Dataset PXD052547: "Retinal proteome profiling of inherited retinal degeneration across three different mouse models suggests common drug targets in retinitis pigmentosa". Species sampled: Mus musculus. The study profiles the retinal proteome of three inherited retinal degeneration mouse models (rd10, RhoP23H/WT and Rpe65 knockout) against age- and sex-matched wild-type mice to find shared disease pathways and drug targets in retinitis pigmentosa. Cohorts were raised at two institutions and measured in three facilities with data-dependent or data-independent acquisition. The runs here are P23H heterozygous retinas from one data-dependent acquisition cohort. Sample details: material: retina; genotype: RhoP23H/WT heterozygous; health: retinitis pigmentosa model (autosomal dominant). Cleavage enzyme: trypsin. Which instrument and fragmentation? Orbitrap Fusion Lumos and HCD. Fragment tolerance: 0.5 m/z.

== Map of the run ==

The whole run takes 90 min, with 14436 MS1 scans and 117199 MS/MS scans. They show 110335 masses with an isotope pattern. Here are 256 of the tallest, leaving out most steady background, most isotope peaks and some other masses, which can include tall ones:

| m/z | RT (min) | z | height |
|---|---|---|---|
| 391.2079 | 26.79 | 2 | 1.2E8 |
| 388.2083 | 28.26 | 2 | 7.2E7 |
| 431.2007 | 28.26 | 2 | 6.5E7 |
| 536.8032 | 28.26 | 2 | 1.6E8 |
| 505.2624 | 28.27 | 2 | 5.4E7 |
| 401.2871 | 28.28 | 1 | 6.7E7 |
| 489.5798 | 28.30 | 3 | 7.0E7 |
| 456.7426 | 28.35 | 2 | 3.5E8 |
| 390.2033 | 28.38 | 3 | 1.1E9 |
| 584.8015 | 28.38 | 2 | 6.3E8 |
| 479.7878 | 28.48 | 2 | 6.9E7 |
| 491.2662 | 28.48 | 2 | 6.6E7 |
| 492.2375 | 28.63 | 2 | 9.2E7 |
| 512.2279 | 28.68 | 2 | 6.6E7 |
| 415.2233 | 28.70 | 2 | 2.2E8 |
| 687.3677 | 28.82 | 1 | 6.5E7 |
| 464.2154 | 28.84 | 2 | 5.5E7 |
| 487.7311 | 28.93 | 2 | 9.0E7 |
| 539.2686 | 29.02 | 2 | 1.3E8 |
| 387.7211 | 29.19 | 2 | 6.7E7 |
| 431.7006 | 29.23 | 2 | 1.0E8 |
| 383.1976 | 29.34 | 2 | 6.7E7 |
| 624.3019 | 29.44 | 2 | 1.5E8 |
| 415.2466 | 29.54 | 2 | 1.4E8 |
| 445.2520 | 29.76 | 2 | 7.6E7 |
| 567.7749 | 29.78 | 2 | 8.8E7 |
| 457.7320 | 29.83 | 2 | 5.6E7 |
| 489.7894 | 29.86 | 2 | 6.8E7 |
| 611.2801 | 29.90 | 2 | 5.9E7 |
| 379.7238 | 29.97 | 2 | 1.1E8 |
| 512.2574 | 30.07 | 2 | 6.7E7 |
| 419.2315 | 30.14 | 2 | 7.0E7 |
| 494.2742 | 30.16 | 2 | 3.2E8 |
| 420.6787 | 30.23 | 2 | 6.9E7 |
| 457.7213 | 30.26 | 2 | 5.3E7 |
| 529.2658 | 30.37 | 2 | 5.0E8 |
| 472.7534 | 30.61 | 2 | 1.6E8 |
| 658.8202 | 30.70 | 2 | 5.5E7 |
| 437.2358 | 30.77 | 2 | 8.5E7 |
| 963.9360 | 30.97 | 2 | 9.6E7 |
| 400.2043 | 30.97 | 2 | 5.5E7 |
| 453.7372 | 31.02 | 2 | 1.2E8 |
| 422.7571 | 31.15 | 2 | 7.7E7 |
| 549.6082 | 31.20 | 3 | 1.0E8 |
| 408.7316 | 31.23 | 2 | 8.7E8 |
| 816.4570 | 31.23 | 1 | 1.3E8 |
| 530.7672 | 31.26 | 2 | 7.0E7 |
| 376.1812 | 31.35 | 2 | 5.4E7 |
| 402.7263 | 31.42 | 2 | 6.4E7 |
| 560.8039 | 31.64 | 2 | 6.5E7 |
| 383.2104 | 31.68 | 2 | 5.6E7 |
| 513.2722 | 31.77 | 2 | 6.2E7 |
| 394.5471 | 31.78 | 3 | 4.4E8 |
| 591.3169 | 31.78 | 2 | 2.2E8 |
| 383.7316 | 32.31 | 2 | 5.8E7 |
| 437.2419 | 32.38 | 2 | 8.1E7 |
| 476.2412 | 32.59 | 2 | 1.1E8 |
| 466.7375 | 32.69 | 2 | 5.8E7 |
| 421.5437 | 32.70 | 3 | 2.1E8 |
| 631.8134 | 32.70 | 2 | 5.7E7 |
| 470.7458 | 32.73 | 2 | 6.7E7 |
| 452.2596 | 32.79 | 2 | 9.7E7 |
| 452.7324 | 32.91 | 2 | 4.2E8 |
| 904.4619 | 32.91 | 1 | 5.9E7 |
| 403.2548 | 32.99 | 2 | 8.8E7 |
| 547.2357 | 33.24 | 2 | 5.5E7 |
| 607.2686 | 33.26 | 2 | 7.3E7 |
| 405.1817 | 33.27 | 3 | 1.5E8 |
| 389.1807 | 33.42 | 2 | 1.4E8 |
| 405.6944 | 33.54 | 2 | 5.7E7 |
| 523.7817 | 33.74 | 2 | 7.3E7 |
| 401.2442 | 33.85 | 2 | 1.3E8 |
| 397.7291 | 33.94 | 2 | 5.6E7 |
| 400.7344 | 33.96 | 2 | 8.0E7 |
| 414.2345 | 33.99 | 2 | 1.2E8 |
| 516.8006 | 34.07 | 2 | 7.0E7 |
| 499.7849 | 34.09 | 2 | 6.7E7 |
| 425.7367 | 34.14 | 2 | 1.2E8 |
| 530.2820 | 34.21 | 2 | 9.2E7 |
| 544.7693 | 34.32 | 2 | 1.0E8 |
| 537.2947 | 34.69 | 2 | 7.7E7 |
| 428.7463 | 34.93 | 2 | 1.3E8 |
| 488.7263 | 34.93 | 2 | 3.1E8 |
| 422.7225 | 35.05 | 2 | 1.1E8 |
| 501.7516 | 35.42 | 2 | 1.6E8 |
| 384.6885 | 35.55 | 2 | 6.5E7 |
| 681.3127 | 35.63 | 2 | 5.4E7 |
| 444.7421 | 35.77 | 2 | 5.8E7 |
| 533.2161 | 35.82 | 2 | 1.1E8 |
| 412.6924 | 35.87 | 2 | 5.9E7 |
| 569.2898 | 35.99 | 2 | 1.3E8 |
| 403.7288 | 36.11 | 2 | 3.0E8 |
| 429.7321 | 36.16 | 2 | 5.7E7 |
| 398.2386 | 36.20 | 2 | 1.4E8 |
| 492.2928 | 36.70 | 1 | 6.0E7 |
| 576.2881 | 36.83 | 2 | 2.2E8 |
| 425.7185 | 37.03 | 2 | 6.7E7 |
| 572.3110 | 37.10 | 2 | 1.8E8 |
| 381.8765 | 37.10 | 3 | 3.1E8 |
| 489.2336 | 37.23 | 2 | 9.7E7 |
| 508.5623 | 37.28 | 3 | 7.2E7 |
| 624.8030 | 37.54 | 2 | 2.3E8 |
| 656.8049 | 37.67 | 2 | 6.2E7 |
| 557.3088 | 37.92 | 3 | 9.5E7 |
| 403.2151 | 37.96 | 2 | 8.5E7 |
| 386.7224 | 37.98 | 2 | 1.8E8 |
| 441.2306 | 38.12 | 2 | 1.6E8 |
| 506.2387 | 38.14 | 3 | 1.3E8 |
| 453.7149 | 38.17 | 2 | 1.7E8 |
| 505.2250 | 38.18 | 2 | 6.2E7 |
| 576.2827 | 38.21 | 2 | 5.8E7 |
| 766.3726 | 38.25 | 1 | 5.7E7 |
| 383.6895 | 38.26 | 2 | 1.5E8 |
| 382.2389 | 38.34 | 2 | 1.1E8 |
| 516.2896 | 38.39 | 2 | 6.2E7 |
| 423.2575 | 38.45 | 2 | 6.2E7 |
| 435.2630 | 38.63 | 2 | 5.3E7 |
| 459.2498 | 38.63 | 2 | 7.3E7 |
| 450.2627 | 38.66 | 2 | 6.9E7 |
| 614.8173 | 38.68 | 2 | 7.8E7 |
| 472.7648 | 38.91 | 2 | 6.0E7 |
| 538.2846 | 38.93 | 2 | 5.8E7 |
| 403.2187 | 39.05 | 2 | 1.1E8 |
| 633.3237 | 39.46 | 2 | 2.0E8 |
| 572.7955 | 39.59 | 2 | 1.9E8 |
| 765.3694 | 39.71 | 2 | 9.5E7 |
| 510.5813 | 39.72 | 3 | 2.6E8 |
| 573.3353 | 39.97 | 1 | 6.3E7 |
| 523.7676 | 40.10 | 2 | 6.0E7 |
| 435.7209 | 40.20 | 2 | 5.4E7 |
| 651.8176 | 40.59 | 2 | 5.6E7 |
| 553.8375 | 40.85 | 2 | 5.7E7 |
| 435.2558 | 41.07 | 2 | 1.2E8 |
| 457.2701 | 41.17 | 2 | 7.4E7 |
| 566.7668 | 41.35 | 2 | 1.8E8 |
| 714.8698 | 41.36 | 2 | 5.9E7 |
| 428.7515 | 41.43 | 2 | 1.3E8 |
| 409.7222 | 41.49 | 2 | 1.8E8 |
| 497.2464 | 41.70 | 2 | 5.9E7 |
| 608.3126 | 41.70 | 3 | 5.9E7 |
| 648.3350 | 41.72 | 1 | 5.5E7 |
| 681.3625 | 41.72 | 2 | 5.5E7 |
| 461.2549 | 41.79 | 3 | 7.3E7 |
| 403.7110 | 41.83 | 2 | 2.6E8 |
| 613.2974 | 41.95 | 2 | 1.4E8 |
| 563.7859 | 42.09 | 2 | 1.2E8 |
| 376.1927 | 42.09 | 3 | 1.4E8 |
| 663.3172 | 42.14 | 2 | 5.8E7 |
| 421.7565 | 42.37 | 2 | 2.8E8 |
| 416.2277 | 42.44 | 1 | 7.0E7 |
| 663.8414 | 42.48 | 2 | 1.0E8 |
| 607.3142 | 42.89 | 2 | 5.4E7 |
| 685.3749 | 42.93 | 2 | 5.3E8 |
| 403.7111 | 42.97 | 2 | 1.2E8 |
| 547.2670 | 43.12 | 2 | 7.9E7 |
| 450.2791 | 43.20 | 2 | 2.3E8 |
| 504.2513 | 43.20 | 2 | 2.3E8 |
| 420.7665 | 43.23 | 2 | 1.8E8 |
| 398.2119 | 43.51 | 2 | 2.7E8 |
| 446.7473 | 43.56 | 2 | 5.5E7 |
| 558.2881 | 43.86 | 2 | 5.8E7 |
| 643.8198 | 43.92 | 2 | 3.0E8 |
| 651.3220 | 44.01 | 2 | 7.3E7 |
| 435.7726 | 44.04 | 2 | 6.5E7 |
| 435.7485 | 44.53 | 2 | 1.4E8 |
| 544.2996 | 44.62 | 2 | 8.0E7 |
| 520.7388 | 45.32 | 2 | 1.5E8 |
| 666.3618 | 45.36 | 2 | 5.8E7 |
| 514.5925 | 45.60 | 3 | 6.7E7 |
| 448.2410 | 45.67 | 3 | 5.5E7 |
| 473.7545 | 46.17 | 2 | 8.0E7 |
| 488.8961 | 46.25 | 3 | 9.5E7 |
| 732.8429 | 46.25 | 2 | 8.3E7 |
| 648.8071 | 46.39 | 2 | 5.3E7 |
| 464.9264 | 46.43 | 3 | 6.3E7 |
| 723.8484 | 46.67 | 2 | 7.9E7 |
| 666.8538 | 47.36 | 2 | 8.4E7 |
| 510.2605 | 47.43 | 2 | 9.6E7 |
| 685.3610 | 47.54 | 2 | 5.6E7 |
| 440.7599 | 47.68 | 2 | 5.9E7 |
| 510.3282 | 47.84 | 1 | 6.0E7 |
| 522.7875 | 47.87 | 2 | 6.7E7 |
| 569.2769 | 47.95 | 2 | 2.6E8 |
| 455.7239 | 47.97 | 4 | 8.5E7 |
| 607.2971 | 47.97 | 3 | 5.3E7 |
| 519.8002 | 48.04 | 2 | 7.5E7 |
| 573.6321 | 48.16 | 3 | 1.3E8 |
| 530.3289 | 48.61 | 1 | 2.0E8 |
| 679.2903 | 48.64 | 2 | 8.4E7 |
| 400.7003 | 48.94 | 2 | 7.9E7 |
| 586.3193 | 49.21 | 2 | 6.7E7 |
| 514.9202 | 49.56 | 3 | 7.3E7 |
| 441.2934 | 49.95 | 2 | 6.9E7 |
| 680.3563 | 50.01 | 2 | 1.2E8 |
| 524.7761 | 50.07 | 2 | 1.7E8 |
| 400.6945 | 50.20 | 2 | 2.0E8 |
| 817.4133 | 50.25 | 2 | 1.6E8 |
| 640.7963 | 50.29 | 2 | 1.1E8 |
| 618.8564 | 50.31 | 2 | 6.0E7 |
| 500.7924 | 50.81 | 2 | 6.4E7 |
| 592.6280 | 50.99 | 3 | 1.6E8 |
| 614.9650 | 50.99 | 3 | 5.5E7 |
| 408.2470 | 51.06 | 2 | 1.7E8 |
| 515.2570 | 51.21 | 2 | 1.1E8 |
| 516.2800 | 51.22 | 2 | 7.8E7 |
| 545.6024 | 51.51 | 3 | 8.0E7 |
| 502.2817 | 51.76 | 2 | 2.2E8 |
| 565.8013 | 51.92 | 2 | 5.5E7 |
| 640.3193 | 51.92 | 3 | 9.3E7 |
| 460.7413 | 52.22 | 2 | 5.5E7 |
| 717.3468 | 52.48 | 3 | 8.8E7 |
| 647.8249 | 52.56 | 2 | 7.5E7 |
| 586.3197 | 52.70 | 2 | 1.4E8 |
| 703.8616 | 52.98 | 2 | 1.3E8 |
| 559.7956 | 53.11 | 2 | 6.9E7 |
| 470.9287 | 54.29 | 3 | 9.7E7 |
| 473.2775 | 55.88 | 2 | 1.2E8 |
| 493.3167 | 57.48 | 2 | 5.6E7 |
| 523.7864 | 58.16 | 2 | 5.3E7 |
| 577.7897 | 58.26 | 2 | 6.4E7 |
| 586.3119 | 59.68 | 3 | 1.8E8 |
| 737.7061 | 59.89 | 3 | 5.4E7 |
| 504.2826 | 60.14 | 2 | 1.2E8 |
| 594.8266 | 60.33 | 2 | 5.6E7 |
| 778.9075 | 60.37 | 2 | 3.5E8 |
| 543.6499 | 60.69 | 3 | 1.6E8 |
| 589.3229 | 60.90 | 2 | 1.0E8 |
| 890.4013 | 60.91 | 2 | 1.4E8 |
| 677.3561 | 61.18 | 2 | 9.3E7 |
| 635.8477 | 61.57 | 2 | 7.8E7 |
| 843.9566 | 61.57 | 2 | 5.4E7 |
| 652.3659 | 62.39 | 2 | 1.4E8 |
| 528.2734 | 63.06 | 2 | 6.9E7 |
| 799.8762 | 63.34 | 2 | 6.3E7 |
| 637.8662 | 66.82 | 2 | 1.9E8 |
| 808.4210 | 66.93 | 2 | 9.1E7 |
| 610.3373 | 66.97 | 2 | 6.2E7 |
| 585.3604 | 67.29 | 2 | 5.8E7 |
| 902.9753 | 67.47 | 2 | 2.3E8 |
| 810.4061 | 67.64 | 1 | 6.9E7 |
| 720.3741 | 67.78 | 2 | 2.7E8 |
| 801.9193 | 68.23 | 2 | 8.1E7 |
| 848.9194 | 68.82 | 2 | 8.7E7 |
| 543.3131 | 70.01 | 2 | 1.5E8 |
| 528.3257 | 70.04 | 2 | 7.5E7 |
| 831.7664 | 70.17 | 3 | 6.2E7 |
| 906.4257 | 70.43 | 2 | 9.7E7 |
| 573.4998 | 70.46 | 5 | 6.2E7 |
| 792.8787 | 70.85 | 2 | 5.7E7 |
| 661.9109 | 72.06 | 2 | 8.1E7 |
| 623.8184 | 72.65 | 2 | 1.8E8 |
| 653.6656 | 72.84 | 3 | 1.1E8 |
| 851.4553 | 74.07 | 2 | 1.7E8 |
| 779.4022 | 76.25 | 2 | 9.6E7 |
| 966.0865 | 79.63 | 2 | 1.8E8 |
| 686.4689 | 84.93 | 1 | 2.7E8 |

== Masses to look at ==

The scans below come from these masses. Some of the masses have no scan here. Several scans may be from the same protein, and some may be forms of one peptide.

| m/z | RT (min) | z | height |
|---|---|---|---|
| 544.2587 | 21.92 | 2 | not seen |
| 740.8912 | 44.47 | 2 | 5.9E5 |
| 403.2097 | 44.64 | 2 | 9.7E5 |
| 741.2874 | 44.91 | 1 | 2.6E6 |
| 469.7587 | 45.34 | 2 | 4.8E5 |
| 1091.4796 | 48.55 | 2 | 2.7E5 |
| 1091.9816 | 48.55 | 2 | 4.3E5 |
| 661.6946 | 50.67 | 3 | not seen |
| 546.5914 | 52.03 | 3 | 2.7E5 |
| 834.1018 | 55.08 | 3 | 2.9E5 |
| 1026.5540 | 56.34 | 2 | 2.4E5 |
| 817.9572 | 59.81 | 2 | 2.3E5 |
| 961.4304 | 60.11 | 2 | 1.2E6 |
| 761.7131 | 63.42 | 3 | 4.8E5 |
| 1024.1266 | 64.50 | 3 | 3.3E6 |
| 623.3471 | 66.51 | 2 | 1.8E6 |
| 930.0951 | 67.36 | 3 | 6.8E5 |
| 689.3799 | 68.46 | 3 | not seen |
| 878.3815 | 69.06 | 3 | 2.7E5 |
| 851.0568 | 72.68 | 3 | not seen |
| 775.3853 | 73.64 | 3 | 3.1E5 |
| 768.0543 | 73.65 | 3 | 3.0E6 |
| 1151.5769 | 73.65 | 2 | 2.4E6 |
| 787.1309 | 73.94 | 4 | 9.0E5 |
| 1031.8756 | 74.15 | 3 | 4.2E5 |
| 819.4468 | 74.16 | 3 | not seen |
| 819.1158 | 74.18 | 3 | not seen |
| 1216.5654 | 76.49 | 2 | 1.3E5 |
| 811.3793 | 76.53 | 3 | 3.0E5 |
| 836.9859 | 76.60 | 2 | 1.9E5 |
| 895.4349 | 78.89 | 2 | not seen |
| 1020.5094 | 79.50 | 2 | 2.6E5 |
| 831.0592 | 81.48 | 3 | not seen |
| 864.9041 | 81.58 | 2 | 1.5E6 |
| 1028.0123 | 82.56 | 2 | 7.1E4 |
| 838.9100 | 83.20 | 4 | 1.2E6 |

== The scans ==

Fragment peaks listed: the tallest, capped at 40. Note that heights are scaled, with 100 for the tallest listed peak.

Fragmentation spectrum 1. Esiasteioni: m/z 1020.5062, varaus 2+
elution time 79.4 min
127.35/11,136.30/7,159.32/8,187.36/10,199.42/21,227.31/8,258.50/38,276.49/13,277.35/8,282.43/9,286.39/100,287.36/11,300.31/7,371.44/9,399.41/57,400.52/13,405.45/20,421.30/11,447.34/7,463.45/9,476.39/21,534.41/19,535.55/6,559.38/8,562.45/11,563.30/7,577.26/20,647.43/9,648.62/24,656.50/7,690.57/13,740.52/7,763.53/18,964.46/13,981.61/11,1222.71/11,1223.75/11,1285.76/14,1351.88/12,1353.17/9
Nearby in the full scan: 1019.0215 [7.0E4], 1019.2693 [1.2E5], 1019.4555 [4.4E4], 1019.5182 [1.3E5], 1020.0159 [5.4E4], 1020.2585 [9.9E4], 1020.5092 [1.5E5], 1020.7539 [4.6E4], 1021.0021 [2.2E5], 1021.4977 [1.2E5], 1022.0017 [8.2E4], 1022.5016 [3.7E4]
Peak annotations: 286.39 b2; 399.41 b3; 258.50 a2; 648.62 y6; 476.39 y4; 405.45 y3; 534.41 a4; 690.57 b5; 400.52 b3 isotope; 276.49 y2; 562.45 b4; 371.44 a3; 559.38 y5-18; 159.32 W immonium; 136.30 Y immonium
Peptide matches:
#1 VWLYQELQAFNATAEEK (confidence 0.99)
From: Secretoglobin family 2B member 20 (Scgb2b20, Q9JI02)

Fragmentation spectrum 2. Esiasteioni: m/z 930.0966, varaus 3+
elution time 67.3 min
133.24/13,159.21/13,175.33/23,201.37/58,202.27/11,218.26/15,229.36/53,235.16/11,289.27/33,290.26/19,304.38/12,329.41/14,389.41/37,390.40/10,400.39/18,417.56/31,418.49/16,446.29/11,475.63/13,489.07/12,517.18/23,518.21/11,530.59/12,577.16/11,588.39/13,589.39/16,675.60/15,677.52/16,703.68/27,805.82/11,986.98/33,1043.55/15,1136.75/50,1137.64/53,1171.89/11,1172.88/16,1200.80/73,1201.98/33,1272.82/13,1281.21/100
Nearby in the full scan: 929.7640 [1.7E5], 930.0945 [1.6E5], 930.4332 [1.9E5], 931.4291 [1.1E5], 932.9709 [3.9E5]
Peak annotations: 1200.80 y20^2; 201.37 a2; 229.36 b2; 1136.75 y18^2; 389.41 b3; 986.98 y16^2; 417.56 y3; 703.68 b6; 517.18 b5; 175.33 y1; 400.39 y3-17; 677.52 y5; 1043.55 y17^2; 675.60 a6; 159.21 W immonium; 304.38 y2; 530.59 y4; 446.29 b4; 518.21 b5 isotope; 805.82 y6; 390.40 b3 isotope
Peptide matches:
#1 VEC[+57.0215]GAWIGYEHTSFC[+57.0215]GQ[+0.9840]QFILER (confidence 0.55)
#2 VEC[+57.0215]GAWIGYEHTSFC[+57.0215]GQQ[+0.9840]FILER (confidence 0.20)
#3 VEC[+57.0215]GAWIGYEHTSFC[+57.0215]GQQFILER as its M+1 isotope (confidence 0.05)
From: Beta-crystallin A1 (Cryba1, P02525), if the peptide is right

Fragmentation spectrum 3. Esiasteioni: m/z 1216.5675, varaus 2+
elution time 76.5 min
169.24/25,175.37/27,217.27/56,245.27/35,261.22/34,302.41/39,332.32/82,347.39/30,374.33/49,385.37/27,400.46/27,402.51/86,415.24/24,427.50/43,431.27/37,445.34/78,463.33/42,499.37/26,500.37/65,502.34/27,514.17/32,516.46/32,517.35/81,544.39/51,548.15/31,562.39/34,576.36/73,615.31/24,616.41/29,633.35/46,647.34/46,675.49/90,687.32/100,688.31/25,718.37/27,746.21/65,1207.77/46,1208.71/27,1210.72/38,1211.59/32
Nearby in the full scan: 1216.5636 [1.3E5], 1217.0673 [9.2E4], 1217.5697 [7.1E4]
Peak annotations: 687.32 y11^2 or y6; 675.49 b6; 402.51 y3; 517.35 y4; 445.34 b4; 576.36 b5; 217.27 a2; 374.33 b3; 1207.77 parent-18^2; 245.27 b2; 175.37 y1; 718.37 a7; 385.37 y3-17; 499.37 y4-18
Peptide matches:
#1 IMEAMVASPEC[+57.0215]LSYYGLDNIR (confidence 0.99)
From: Secretoglobin family 2B member 20 (Scgb2b20, Q9JI02)

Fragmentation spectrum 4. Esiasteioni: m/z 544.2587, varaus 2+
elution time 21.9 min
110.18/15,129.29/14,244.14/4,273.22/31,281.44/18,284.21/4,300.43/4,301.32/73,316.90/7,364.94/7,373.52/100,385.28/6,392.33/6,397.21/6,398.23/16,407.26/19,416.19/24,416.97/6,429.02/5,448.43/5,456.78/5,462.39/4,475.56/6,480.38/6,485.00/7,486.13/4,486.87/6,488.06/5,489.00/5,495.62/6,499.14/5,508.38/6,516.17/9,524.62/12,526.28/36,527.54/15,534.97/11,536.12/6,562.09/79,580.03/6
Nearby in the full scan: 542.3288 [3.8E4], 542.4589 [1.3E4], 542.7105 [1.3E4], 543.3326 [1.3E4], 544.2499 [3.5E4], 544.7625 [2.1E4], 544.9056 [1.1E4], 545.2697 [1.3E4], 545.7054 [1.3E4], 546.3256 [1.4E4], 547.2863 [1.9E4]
Peak annotations: -
Peptide matches: no confident match

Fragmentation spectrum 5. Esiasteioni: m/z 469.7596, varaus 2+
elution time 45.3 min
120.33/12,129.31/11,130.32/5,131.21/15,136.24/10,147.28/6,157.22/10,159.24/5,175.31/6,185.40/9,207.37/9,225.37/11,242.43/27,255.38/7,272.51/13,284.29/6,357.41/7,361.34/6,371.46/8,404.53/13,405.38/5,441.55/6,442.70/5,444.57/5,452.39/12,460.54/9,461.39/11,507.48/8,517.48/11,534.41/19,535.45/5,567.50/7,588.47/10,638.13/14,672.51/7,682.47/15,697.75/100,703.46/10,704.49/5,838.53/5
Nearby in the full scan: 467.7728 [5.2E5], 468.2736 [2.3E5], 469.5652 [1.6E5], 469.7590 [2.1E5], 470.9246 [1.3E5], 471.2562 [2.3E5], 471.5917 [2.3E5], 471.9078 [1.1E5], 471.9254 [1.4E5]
Peak annotations: 697.75 y5; 242.43 b2; 534.41 y4; 272.51 y2; 225.37 b2-17; 517.48 y4-17; 157.22 y1-18; 136.24 Y immonium; 371.46 y3; 255.38 y2-17; 175.31 y1; 535.45 y4 isotope
Peptide matches:
#1 LQYYVPR (confidence 0.85)
From: Ubiquitin carboxyl-terminal hydrolase 9X (Usp9x, P70398)

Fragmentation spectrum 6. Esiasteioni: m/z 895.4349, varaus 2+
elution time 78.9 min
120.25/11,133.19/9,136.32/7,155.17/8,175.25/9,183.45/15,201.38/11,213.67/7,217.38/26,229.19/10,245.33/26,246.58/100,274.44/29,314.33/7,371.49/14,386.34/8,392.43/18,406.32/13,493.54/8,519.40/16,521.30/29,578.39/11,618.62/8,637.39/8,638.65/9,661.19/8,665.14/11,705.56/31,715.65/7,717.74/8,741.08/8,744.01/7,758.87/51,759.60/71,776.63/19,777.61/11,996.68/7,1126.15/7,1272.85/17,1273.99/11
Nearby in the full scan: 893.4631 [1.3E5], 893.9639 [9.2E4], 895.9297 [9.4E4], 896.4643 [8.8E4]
Peak annotations: 758.87 y14^2; 705.56 y7; 274.44 b2; 245.33 y2-17; 776.63 y8; 1272.85 y12; 519.40 y5; 371.49 b3; 406.32 y4; 120.25 F immonium; 1273.99 y12 isotope; 777.61 y8 isotope; 175.25 y1; 133.19 a1; 618.62 y6; 637.39 a5; 136.32 Y immonium
Peptide matches:
#1 C[+57.0215]LPFFEGYASVLSGSR (confidence 0.99)
From: Secretoglobin family 2B member 20 (Scgb2b20, Q9JI02)

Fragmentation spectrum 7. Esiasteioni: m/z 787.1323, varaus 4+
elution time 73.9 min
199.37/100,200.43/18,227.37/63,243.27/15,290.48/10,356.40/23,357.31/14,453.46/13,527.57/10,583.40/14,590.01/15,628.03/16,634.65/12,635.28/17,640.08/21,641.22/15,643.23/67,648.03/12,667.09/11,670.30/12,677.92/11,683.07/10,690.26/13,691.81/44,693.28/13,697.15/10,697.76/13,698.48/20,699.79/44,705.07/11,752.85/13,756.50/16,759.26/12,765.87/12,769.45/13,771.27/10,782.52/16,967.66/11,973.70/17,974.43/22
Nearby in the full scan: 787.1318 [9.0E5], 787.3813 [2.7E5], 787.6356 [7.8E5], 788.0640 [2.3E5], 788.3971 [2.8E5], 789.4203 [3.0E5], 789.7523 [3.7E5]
Peak annotations: 199.37 a2; 643.23 y10^2; 227.37 b2; 691.81 y5; 699.79 y11^2; 356.40 b3; 640.08 b11^2; 782.52 b14^2; 756.50 y12^2; 583.40 b5-18; 453.46 y3; 967.66 y7-18; 290.48 y2; 527.57 b9^2
Peptide matches:
#1 LLEMNLMHAPQVADAILGN[+0.9840]QM[+15.9949]FTHYDR (confidence 0.40)
#2 LLEMNLMHAPQVADAILGNQ[+0.9840]M[+15.9949]FTHYDR (confidence 0.30)
#3 LLEMNLMHAPQVADAILGNQM[+15.9949]FTHYDR as its M+1 isotope (confidence 0.10)
From: Clathrin heavy chain 1 (Cltc, Q68FD5)

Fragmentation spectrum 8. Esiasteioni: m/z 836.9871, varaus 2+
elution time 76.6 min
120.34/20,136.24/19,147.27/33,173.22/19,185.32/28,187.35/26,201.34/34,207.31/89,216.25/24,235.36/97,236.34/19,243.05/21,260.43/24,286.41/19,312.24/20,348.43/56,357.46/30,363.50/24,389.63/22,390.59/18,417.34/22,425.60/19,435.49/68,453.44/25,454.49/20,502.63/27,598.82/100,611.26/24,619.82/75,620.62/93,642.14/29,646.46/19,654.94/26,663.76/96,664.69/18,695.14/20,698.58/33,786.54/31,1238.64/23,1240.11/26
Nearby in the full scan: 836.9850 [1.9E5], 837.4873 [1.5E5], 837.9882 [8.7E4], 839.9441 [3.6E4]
Peak annotations: 235.36 b2; 663.76 y11^2; 207.31 a2; 435.49 b4; 348.43 b3; 147.27 y1; 786.54 y6; 502.63 y4; 260.43 y2; 611.26 y10-18^2; 389.63 y3; 417.34 b4-18; 120.34 F immonium; 646.46 b6
Peptide matches:
#1 SFLSPNQILK[+43.0058]LEIK (confidence 0.90)
From: ATP synthase peripheral stalk subunit OSCP, mitochondrial (Atp5po, Q9DB20)

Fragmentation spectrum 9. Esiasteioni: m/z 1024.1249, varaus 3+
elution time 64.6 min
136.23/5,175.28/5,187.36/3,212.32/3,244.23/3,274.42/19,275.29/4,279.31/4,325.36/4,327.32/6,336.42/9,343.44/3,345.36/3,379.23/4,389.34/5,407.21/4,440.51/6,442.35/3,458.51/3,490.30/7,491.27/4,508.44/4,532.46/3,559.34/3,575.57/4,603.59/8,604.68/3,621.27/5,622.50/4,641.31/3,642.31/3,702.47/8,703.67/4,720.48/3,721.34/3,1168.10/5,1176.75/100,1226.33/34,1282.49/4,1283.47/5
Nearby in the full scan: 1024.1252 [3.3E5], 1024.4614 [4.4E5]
Peak annotations: 274.42 y2; 336.42 b3; 603.59 b6-18 or y14-17^3; 702.47 b7-18; 490.30 b5-18; 621.27 b6; 175.28 y1; 279.31 b2; 407.21 b4; 508.44 b5; 720.48 b7
Peptide matches:
#1 YDGATIVPGDQGADYQHFIQQC[+57.0215]TDDVR as its M+1 isotope (confidence 0.50)
#2 YDGATIVPGDQGADYQHFIQ[+0.9840]QC[+57.0215]TDDVR (confidence 0.15)
#3 YDGATIVPGDQGADYQHFIQQ[+0.9840]C[+57.0215]TDDVR (confidence 0.15)
From: Coactosin-like protein (Cotl1, Q9CQI6), if the peptide is right

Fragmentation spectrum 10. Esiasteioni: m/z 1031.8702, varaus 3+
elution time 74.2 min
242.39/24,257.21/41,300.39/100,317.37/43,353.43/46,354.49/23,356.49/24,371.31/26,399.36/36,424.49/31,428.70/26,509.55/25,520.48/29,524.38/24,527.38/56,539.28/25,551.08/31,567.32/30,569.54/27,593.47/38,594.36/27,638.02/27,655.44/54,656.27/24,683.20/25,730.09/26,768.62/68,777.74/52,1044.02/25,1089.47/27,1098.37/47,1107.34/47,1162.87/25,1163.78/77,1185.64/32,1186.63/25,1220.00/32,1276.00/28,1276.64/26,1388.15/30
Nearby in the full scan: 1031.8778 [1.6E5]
Peak annotations: 300.39 b3; 1163.78 y23^2; 768.62 b7; 527.38 b5; 655.44 b6; 777.74 y7; 1107.34 y22^2; 317.37 y3; 593.47 y11^2; 399.36 b4; 1220.00 y24^2; 1185.64 y11; 567.32 y5; 569.54 b10^2; 730.09 y14^2; 371.31 a4; 1186.63 y11 isotope; 656.27 b6 isotope
Peptide matches:
#1 ADIVQQLLQQGASPN[+0.9840]AATTSGYTPLHLAAR (confidence 0.35)
#2 ADIVQQLLQ[+0.9840]QGASPNAATTSGYTPLHLAAR (confidence 0.25)
#3 ADIVQQLLQQ[+0.9840]GASPNAATTSGYTPLHLAAR (confidence 0.25)
These differ only in where the modification sits.
From: Ankyrin-3 (Ank3, G5E8K5)

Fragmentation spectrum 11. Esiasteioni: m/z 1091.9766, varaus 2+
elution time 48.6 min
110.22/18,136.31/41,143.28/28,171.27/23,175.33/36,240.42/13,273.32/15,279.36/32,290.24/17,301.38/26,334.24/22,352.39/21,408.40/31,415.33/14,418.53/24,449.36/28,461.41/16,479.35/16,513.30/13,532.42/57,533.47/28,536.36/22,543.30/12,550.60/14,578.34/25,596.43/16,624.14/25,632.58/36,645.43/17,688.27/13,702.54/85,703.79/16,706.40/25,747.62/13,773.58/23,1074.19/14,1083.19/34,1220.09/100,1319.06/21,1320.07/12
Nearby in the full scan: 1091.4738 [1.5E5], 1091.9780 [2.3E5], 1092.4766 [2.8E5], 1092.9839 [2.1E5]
Peak annotations: 702.54 y6; 532.42 y4; 136.31 Y immonium; 175.33 y1; 143.28 a2; 449.36 b4; 706.40 b6; 578.34 b5; 418.53 y3; 171.27 b2; 773.58 y7; 334.24 b3; 290.24 y2; 645.43 y5; 273.32 y2-17; 550.60 a5; 688.27 b6-18
Peptide matches:
#1 AVYDEQGTVDEDSAGLNQDR as its M+1 isotope (confidence 0.60)
From: DnaJ homolog subfamily C member 9 (Dnajc9, Q91WN1), if the peptide is right

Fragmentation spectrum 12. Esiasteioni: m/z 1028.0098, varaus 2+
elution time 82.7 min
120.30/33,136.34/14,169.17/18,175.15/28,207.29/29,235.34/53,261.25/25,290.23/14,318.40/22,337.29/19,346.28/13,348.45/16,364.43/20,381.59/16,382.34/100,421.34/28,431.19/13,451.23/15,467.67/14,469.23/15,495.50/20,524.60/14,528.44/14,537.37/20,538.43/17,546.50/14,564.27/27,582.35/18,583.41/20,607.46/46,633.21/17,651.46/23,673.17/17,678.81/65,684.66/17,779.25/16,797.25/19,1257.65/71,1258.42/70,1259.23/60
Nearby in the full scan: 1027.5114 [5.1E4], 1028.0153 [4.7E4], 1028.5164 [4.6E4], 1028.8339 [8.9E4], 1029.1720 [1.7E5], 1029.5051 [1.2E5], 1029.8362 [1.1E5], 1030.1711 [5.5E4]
Peak annotations: 382.34 b3; 1257.65 y10; 235.34 b2; 607.46 y4; 120.30 F immonium; 207.29 a2; 175.15 y1; 421.34 y3; 564.27 b5-18; 651.46 b6-18; 495.50 b4; 364.43 b3-18; 582.35 b5; 684.66 y11-18^2; 290.23 y2; 524.60 y8^2
Peptide matches:
#1 SFFLSSQPLQLQAWMDR as its M+1 isotope (confidence 0.95)
From: Arrestin-C (Arr3, Q9EQP6)

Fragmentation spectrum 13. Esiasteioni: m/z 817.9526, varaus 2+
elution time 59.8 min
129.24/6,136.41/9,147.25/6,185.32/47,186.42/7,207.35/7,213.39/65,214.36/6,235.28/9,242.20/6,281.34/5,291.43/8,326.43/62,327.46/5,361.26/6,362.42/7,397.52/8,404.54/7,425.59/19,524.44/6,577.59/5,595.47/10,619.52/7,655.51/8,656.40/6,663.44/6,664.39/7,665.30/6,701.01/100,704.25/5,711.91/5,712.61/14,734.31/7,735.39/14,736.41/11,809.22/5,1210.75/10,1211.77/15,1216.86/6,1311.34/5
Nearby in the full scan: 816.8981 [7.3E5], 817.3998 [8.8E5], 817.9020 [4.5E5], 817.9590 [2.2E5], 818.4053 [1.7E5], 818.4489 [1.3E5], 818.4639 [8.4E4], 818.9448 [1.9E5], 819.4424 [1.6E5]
Peak annotations: 213.39 b2; 326.43 b3; 185.32 a2; 425.59 b4; 1210.75 y12; 595.47 y5; 397.52 a4; 655.51 y13^2; 147.25 y1; 129.24 y1-18; 809.22 parent-18^2
Peptide matches:
#1 LVLVGDGGTGK[+43.0058]TTFVK (confidence 0.30)
From: GTP-binding nuclear protein Ran (Ran, P62827), if the peptide is right

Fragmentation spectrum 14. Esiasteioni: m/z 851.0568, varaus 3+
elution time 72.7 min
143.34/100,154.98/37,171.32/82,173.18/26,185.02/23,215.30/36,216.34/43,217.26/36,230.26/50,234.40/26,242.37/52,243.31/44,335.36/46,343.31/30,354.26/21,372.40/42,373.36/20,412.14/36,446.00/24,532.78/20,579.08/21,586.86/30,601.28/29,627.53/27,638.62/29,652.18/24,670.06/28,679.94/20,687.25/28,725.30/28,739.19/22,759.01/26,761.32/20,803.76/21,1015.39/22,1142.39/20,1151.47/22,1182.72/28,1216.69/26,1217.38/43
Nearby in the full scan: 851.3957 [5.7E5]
Peak annotations: 143.34 a2; 171.32 b2; 242.37 b3; 335.36 y3; 343.31 b4; 234.40 y2; 761.32 b8
Peptide matches:
#1 AVATSSEDIVIEEFMQHNSQTQS (confidence 0.90)
From: Arrestin-C (Arr3, Q9EQP6)

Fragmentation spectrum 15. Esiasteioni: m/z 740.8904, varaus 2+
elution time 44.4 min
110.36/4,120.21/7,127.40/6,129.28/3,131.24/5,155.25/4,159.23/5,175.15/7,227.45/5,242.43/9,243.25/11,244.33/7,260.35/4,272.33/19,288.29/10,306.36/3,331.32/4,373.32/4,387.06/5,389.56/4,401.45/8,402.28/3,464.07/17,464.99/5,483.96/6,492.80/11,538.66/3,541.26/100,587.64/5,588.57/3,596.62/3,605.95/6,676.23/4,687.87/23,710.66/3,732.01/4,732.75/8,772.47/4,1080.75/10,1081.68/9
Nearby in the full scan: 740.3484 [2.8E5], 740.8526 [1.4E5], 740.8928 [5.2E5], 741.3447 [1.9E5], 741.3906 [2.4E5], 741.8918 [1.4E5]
Peak annotations: 541.26 y11^2; 272.33 b3; 464.07 y9^2; 1080.75 y11; 288.29 y2; 401.45 b4; 175.15 y1; 159.23 b2; 387.06 y7^2; 131.24 a2; 373.32 a4; 772.47 y7; 732.01 parent-18^2; 402.28 b4 isotope
Peptide matches:
#1 SALEPGPGPSAQTIR (confidence 0.99)
From: Arrestin-C (Arr3, Q9EQP6)

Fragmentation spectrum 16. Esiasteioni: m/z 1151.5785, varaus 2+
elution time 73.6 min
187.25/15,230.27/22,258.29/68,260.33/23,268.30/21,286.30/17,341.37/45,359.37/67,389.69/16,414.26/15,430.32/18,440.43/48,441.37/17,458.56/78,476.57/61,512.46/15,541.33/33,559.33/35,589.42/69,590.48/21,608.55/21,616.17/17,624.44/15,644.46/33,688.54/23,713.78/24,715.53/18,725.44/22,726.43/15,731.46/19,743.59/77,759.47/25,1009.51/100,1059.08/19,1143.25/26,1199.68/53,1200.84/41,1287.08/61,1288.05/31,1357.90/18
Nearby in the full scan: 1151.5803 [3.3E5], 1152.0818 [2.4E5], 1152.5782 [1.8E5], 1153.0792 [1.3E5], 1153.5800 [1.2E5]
Peak annotations: 743.59 b7; 589.42 y5; 258.29 a3; 476.57 y4; 1287.08 y12; 1199.68 y11; 1200.84 y11 isotope; 644.46 b6; 1288.05 y12 isotope; 759.47 y7; 688.54 y6; 260.33 y2; 725.44 b7-18; 590.48 y5 isotope; 268.30 b3-18; 715.53 a7; 1357.90 y13; 286.30 b3; 187.25 b2
Peptide matches:
#1 GEVPC[+57.0215]TVTTASPLDDAVLSELK (confidence 0.99)
From: ATP synthase peripheral stalk subunit OSCP, mitochondrial (Atp5po, Q9DB20)

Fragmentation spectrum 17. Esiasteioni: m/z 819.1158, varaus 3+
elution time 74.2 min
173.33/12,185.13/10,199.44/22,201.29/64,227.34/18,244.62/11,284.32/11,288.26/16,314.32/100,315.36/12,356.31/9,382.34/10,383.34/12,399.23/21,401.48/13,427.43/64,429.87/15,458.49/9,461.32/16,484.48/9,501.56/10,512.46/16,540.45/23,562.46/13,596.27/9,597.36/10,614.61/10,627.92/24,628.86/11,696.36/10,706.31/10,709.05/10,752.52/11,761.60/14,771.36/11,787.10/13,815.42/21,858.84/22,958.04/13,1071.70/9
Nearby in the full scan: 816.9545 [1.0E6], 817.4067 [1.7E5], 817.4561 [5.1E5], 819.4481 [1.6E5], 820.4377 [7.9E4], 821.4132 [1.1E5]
Peak annotations: 314.32 b3; 427.43 b4; 201.29 b2; 540.45 b5; 815.42 y14^2; 227.34 y2-17; 512.46 a5; 429.87 y7^2; 761.60 y6; 173.33 a2; 382.34 y3-18; 501.56 y4; 614.61 y5; 484.48 y4-17; 1071.70 y19^2
Peptide matches:
#1 AELLISTVGPEEC[+57.0215]VVPFLTRPK (confidence 0.99)
From: Methionine--tRNA ligase, cytoplasmic (Mars1, Q68FL6)

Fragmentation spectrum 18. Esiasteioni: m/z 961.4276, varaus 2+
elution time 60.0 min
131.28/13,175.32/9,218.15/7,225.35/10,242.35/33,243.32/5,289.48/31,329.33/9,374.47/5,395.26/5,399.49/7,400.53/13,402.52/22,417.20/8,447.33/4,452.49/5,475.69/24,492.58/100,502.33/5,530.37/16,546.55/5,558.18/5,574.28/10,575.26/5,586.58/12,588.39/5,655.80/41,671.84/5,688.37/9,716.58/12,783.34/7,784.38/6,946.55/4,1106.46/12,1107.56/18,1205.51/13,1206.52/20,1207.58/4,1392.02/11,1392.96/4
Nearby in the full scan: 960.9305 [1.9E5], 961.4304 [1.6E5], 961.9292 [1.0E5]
Peak annotations: 492.58 y4; 655.80 y5; 242.35 b2; 402.52 b3; 530.37 b5; 1205.51 y9; 1106.46 y8; 716.58 b6; 1392.02 y10; 225.35 b2-17; 688.37 a6; 175.32 y1; 783.34 y6; 395.26 y3; 374.47 a3; 502.33 a5; 946.55 y7; 1392.96 y10 isotope
Peptide matches:
#1 IQC[+57.0215]GAWVC[+57.0215]YQYPGYR as its M+1 isotope (confidence 0.90)
From: Beta-crystallin A1 (Cryba1, P02525)

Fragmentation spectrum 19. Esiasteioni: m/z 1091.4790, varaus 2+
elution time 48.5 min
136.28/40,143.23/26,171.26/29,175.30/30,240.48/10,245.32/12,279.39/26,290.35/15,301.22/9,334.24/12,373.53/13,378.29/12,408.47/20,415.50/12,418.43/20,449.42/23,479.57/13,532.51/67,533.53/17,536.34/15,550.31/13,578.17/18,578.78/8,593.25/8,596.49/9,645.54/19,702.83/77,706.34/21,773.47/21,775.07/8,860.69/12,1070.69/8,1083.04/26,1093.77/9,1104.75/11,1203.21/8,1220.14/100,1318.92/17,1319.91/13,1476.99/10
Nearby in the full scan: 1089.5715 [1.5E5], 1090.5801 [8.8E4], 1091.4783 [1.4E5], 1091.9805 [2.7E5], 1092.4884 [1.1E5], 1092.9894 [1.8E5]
Peak annotations: 702.83 y6; 532.51 y4; 136.28 Y immonium; 175.30 y1; 171.26 b2; 143.23 a2; 449.42 b4; 706.34 b6; 773.47 y7; 418.43 y3; 645.54 y5; 1318.92 y12; 533.53 y4 isotope; 290.35 y2; 550.31 a5; 1319.91 y12 isotope; 334.24 b3; 860.69 y8; 1104.75 y10; 1476.99 y14
Peptide matches:
#1 AVYDEQGTVDEDSAGLNQDR (confidence 0.99)
From: DnaJ homolog subfamily C member 9 (Dnajc9, Q91WN1)

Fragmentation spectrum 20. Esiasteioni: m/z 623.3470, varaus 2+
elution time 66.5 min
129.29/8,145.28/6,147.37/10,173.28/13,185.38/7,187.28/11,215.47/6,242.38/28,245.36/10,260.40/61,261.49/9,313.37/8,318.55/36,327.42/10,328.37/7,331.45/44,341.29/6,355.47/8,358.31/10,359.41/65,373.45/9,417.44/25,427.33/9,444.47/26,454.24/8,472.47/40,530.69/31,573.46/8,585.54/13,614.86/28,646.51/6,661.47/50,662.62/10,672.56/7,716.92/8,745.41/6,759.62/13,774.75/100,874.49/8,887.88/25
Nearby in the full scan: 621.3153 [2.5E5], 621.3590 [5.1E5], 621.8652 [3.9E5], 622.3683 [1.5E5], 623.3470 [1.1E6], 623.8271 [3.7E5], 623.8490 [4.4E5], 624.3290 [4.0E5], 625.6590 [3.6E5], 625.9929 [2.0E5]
Peak annotations: 774.75 y7; 359.41 b4; 260.40 b3; 661.47 y6; 331.45 y6^2 or a4; 472.47 b5; 318.55 y3; 530.69 y5; 242.38 b3-18; 444.47 a5 or y8^2; 887.88 y8; 417.44 y4; 585.54 b6; 662.62 y6 isotope; 147.37 y1; 129.29 y1-18; 145.28 b2; 341.29 b4-18
Peptide matches:
#1 GSDVIIMLVGNK (confidence 0.99)
From: Ras-related protein Rab-6B (Rab6b, P61294) (or a close relative)

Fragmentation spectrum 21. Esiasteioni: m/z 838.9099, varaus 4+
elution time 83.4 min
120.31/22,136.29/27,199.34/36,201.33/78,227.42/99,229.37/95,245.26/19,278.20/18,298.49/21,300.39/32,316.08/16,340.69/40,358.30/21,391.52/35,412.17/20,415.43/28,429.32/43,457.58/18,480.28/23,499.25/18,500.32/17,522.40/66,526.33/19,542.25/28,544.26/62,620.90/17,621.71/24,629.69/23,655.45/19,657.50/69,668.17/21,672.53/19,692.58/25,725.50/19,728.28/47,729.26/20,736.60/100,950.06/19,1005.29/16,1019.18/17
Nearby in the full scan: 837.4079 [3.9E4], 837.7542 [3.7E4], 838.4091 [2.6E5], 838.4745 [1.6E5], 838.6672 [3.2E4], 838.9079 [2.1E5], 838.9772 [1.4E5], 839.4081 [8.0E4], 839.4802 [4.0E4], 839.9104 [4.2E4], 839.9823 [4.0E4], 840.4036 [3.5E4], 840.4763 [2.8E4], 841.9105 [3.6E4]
Peak annotations: -
Peptide matches: none found

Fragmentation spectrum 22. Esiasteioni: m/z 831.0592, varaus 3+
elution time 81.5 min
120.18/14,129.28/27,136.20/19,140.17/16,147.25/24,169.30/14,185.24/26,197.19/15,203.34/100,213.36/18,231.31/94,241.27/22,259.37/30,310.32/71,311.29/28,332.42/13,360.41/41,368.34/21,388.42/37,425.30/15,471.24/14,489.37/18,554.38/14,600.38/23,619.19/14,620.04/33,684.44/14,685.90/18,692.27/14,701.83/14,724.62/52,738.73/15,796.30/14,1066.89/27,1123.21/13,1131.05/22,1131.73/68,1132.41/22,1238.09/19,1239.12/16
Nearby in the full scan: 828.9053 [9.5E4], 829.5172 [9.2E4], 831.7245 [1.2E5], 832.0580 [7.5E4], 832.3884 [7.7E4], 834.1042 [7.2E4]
Peak annotations: 203.34 a2; 231.31 b2; 310.32 y2; 724.62 y11^2; 360.41 b3; 129.28 y1-18; 1066.89 y17^2; 147.25 y1; 600.38 b5-18; 1131.05 y18^2; 136.20 Y immonium; 489.37 b4; 213.36 y3^2 or b2-18; 738.73 b12^2; 425.30 y3; 684.44 y5-17; 120.18 F immonium; 471.24 b4-18
Peptide matches:
#1 TEEEEISLIHFFGEEYLDYK (confidence 0.90)
From: Protein-S-isoprenylcysteine O-methyltransferase (Icmt, Q9EQK7)

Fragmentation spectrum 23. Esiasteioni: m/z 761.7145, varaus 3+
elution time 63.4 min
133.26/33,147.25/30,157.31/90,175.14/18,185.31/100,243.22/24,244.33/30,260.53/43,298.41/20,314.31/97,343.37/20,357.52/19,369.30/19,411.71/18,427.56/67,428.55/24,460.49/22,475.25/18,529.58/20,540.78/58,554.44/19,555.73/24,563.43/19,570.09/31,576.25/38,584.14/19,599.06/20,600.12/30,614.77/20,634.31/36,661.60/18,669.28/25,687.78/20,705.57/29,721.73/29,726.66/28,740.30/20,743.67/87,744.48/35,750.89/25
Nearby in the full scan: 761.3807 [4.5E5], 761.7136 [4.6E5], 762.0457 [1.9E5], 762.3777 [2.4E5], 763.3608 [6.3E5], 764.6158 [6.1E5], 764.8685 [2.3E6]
Peak annotations: 185.31 b2; 314.31 b3; 157.31 a2; 743.67 y13^2; 427.56 b4; 260.53 y2; 147.25 y1; 428.55 b4 isotope; 460.49 y4
Peptide matches:
#1 AIELLQEFSDQHPENAAEIK as its M+1 isotope (confidence 0.60)
From: Signal recognition particle subunit SRP72 (Srp72, F8VQC1), if the peptide is right

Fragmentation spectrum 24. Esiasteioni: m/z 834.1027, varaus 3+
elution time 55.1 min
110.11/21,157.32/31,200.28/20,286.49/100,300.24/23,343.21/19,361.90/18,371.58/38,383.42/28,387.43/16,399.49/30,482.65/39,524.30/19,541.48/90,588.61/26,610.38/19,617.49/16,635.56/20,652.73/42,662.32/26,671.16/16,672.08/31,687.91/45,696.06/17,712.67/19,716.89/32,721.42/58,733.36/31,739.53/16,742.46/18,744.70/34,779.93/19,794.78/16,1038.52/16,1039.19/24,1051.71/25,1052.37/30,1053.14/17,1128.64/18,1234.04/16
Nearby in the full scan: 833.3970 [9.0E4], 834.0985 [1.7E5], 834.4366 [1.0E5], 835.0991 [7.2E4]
Peak annotations: 286.49 b3; 687.91 y14^2; 652.73 y13^2; 744.70 y15^2; 157.32 b2; 399.49 b4; 588.61 y11^2; 1051.71 y21^2; 110.11 H immonium; 200.28 b4^2; 610.38 b6-18; 742.46 y7; 739.53 b7-18 or y22^3
Peptide matches:
#1 VGELTQEANALAAGHPAQAPAINTR (confidence 0.90)
From: Spectrin beta chain (Sptbn2, Q68FG2)

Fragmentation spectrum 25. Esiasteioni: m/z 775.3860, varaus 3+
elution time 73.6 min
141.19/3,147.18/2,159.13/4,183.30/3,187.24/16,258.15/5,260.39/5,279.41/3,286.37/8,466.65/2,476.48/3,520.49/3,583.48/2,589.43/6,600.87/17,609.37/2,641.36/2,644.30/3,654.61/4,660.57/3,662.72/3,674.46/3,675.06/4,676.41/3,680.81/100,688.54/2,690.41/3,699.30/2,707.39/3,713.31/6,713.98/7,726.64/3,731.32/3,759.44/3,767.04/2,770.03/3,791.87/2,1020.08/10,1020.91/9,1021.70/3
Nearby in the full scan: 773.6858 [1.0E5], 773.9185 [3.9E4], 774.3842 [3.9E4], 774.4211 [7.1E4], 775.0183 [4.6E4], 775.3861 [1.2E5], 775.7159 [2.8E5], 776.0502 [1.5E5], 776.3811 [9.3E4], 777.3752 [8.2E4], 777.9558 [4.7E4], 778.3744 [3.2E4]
Against scan 16, this peptide measures about 21.99 Da heavier. Recurring here: that scan's b2, b3, b6, y2, y4, y5 and y6.
Peak annotations: 600.87 b12^2; 187.24 b2; 1020.08 y19^2; 286.37 b3; 589.43 y5; 260.39 y2; 476.48 y4; 644.30 b6; 690.41 y13^2; 688.54 y6; 147.18 y1
Peptide matches:
#1 GEVPC[+57.0215]TVTTASPLDDAVLSELK, carrying a sodium ion in place of a proton (+21.982 Da) at an undetermined site (confidence 0.90)
From: ATP synthase peripheral stalk subunit OSCP, mitochondrial (Atp5po, Q9DB20)

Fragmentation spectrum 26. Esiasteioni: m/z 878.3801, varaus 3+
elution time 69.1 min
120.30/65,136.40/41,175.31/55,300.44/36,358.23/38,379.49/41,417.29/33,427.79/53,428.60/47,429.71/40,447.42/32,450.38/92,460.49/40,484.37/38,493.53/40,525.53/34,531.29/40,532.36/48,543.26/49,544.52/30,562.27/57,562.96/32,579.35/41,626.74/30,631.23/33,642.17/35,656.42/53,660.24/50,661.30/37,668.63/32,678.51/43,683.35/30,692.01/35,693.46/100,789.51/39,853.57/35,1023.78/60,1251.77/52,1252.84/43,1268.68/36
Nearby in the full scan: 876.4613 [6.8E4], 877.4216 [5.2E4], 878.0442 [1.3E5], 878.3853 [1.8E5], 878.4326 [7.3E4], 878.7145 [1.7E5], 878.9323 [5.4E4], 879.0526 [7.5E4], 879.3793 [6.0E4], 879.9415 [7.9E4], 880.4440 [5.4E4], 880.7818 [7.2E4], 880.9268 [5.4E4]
Peak annotations: 693.46 y6; 450.38 y4; 120.30 F immonium; 1023.78 y9; 175.31 y1; 1251.77 y11; 678.51 b6; 1252.84 y11 isotope; 379.49 y3; 579.35 y5; 493.53 b4; 1268.68 b11; 853.57 y7; 626.74 y11^2
Peptide matches:
#1 ESFEGQMTEDNIEVGIC[+57.0215]NEAGFR as its M+1 isotope (confidence 0.75)
#2 ESFEGQMTEDN[+0.9840]IEVGIC[+57.0215]NEAGFR (confidence 0.10)
From: Proteasome subunit alpha type-2 (Psma2, P49722), if the peptide is right

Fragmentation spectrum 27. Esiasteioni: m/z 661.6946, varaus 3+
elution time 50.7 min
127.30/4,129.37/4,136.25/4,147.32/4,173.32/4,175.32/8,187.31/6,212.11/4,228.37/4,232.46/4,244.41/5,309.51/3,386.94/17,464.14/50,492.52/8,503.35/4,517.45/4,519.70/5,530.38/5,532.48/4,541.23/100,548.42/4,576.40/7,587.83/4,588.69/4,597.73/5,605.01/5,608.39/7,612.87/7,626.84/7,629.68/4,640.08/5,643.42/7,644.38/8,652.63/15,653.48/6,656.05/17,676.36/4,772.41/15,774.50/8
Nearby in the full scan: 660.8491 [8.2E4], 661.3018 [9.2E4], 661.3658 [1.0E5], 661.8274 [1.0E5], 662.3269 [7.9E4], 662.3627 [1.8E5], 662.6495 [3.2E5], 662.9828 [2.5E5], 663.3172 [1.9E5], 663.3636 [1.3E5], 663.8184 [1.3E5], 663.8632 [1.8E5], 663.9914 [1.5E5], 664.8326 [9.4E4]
Relative to scan 15, this peptide measures about 502.30 Da heavier. Shared peaks include that scan's y1, y7, y7^2, y9^2 and y11^2. Moved by the same mass: that scan's b3 to 774.50 (b7 here).
Peak annotations: 541.23 y11^2; 464.14 y9^2; 656.05 parent-18^3; 386.94 y7^2; 772.41 y7; 492.52 y10^2; 644.38 b6-17; 774.50 b7; 175.32 y1; 643.42 b6-18; 503.35 b4; 517.45 y4; 228.37 b2
Peptide matches:
#1 KVQFSALEPGPGPSAQTIR (confidence 0.99)
From: Arrestin-C (Arr3, Q9EQP6)

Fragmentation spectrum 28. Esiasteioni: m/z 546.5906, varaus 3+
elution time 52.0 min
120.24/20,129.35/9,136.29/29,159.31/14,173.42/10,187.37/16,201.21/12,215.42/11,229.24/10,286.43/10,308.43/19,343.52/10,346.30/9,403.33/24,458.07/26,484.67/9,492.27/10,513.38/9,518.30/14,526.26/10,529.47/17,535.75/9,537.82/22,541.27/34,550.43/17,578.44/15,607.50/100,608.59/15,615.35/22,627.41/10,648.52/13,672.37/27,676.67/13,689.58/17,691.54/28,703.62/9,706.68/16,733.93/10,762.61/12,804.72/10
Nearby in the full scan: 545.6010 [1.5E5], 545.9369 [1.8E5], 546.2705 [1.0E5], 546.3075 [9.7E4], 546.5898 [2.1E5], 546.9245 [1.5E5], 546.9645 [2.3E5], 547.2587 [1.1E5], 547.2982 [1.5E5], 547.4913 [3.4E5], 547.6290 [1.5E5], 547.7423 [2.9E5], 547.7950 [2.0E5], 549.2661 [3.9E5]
Peak annotations: 607.50 y5; 403.33 y3; 120.24 F immonium; 550.43 y4; 706.68 y6; 608.59 y5 isotope
Peptide matches:
#1 IENNMDQSVGFVER (confidence 0.90)
From: Isoform 3B of Syntaxin-3 (Stx3, Q64704-2) (or a close relative)

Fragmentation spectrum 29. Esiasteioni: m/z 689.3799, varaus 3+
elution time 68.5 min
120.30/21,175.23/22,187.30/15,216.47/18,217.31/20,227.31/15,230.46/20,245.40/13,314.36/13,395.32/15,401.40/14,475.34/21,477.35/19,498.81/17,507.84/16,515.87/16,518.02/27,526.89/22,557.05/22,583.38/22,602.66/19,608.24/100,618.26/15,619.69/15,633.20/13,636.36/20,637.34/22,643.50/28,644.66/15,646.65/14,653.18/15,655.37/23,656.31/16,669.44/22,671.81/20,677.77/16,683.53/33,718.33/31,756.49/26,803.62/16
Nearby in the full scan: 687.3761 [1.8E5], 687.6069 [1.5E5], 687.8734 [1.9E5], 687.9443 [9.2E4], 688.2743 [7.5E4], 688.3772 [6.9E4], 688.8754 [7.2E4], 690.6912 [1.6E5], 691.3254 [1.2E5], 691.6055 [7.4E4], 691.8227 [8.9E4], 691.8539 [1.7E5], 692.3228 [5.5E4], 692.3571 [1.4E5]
Peak annotations: -
Peptide matches: none found

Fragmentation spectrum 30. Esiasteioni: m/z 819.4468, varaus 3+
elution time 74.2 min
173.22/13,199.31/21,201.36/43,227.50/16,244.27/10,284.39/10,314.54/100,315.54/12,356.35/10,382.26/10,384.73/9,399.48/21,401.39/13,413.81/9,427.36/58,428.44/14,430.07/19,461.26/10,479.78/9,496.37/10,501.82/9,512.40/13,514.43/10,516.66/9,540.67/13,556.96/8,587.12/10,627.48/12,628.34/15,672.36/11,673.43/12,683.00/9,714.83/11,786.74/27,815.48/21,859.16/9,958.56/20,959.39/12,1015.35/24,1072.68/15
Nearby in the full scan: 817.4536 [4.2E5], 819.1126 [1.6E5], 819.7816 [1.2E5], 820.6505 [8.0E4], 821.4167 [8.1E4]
Peak annotations: 314.54 b3 or b6^2; 427.36 b4; 201.36 b2 or y3^2; 815.48 y14^2; 958.56 y8; 428.44 b4 isotope; 401.39 y3; 173.22 a2; 627.48 b6; 244.27 y2
Peptide matches:
#1 AELLISTVGPEEC[+57.0215]VVPFLTR[+0.9840]PK (confidence 0.60)
#2 AELLISTVGPEEC[+57.0215]VVPFLTRPK as its M+1 isotope (confidence 0.10)
A deamidated peptide is hard to tell from a heavier isotope of the unmodified one.
From: Methionine--tRNA ligase, cytoplasmic (Mars1, Q68FL6), if the peptide is right

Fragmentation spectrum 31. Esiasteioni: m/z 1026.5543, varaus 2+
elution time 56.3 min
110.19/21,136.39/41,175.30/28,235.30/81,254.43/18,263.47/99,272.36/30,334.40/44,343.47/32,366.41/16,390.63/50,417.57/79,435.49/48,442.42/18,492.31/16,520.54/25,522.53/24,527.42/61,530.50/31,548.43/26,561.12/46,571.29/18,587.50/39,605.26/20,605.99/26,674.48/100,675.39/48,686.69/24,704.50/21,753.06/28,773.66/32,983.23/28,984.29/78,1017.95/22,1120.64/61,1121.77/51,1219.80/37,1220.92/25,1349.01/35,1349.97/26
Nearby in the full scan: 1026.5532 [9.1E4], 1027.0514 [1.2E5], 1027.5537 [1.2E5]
Peak annotations: 674.48 y5; 263.47 b2; 235.30 a2; 1120.64 y9; 527.42 y4; 1121.77 y9 isotope; 390.63 y3; 675.39 y5 isotope; 435.49 b4; 561.12 y9^2; 334.40 b3; 587.50 b6-18; 1219.80 y10; 1349.01 y11; 773.66 y6; 530.50 b5-18; 175.30 y1; 753.06 y13^2; 1349.97 y11 isotope; 548.43 b5; 1220.92 y10 isotope; 520.54 a5; 686.69 b7-18; 1017.95 parent-18^2; 110.19 H immonium; 704.50 b7; 605.26 b6
Peptide matches:
#1 YVATLGVEVHPLVFHTNR (confidence 0.99)
From: GTP-binding nuclear protein Ran (Ran, P62827)

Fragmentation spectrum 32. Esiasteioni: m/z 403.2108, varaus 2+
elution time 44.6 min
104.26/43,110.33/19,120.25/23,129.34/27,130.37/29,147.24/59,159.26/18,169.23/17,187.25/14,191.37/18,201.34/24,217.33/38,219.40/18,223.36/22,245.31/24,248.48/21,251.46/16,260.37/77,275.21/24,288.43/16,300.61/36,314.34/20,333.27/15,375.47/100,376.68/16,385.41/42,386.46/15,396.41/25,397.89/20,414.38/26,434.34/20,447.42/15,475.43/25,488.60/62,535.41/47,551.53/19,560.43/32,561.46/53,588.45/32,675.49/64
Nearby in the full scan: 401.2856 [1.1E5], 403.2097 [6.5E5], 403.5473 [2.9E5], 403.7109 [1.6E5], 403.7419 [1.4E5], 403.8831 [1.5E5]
Peak annotations: 375.47 y3; 260.37 y2; 488.60 y4; 147.24 y1; 104.26 M immonium; 129.34 y1-18; 159.26 a2; 169.23 b2-18; 187.25 b2
Peptide matches:
#1 EGMIDIK (confidence 0.80)
From: Ras-related protein Rab-6B (Rab6b, P61294), if the peptide is right

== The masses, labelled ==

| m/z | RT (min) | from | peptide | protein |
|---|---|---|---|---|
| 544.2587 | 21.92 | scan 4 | unassigned | - |
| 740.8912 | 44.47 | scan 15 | SALEPGPGPSAQTIR | Arr3 |
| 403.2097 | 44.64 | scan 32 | EGMIDIK (uncertain) | Rab6b, if the peptide is right |
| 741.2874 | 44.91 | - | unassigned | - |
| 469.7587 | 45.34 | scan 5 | LQYYVPR | Usp9x |
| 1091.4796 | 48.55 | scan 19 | AVYDEQGTVDEDSAGLNQDR | Dnajc9 |
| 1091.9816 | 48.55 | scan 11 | AVYDEQGTVDEDSAGLNQDR as its M+1 isotope (uncertain) | Dnajc9, if the peptide is right |
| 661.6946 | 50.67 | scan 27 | KVQFSALEPGPGPSAQTIR | Arr3 |
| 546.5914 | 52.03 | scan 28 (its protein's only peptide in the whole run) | IENNMDQSVGFVER | Stx3 (or a close relative) (rests on one peptide) |
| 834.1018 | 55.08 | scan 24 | VGELTQEANALAAGHPAQAPAINTR | Sptbn2 |
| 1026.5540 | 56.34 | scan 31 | YVATLGVEVHPLVFHTNR | Ran |
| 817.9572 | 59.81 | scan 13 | LVLVGDGGTGK[+43.0058]TTFVK (only a guess) | Ran, if the peptide is right |
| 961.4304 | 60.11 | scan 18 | IQC[+57.0215]GAWVC[+57.0215]YQYPGYR as its M+1 isotope | Cryba1 |
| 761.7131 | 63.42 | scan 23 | AIELLQEFSDQHPENAAEIK as its M+1 isotope (uncertain) | Srp72, if the peptide is right |
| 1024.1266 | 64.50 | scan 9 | YDGATIVPGDQGADYQHFIQQC[+57.0215]TDDVR as its M+1 isotope (only a guess) | Cotl1, if the peptide is right |
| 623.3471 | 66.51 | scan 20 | GSDVIIMLVGNK | Rab6b (or a close relative) |
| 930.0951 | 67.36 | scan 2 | VEC[+57.0215]GAWIGYEHTSFC[+57.0215]GQ[+0.9840]QFILER (uncertain) | Cryba1, if the peptide is right |
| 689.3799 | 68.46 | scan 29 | unassigned | - |
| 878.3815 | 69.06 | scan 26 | ESFEGQMTEDNIEVGIC[+57.0215]NEAGFR as its M+1 isotope (uncertain) | Psma2, if the peptide is right |
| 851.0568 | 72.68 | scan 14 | AVATSSEDIVIEEFMQHNSQTQS | Arr3 |
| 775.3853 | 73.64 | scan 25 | GEVPC[+57.0215]TVTTASPLDDAVLSELK with a sodium ion in place of a proton (+21.982 Da) (unlocalised) | Atp5po |
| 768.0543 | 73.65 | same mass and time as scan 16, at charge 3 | GEVPC[+57.0215]TVTTASPLDDAVLSELK | Atp5po |
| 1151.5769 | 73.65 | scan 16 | GEVPC[+57.0215]TVTTASPLDDAVLSELK | Atp5po |
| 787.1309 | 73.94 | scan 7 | LLEMNLMHAPQVADAILGN[+0.9840]QM[+15.9949]FTHYDR (modification uncertain) | Cltc |
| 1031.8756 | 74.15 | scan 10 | ADIVQQLLQQGASPN[+0.9840]AATTSGYTPLHLAAR (site uncertain) | Ank3 |
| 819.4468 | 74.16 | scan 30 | AELLISTVGPEEC[+57.0215]VVPFLTR[+0.9840]PK (uncertain) | Mars1, if the peptide is right |
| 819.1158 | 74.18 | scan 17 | AELLISTVGPEEC[+57.0215]VVPFLTRPK | Mars1 |
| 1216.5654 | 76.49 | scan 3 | IMEAMVASPEC[+57.0215]LSYYGLDNIR | Scgb2b20 |
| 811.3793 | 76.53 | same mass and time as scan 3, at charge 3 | IMEAMVASPEC[+57.0215]LSYYGLDNIR | Scgb2b20 |
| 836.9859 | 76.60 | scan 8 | SFLSPNQILK[+43.0058]LEIK | Atp5po |
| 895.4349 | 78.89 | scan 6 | C[+57.0215]LPFFEGYASVLSGSR | Scgb2b20 |
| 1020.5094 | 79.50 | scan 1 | VWLYQELQAFNATAEEK | Scgb2b20 |
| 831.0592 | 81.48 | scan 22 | TEEEEISLIHFFGEEYLDYK | Icmt |
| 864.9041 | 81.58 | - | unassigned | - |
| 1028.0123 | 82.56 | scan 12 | SFFLSSQPLQLQAWMDR as its M+1 isotope | Arr3 |
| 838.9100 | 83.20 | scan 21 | unassigned | - |

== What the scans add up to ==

- Scans 1, 3 and 6: 3 peptides of Secretoglobin family 2B member 20 (Scgb2b20, Q9JI02). These scans cover residues 24-56 and 80-100 of its 112 residues.
- Scans 8, 16 and 25: 2 peptides of ATP synthase peripheral stalk subunit OSCP, mitochondrial (Atp5po, Q9DB20). These scans cover residues 137-158 and 163-176 of its 213 residues.
- Scans 12, 14, 15 and 27: 4 peptides of Arrestin-C (Arr3, Q9EQP6). These scans cover residues 167-202 and 359-381 of its 381 residues.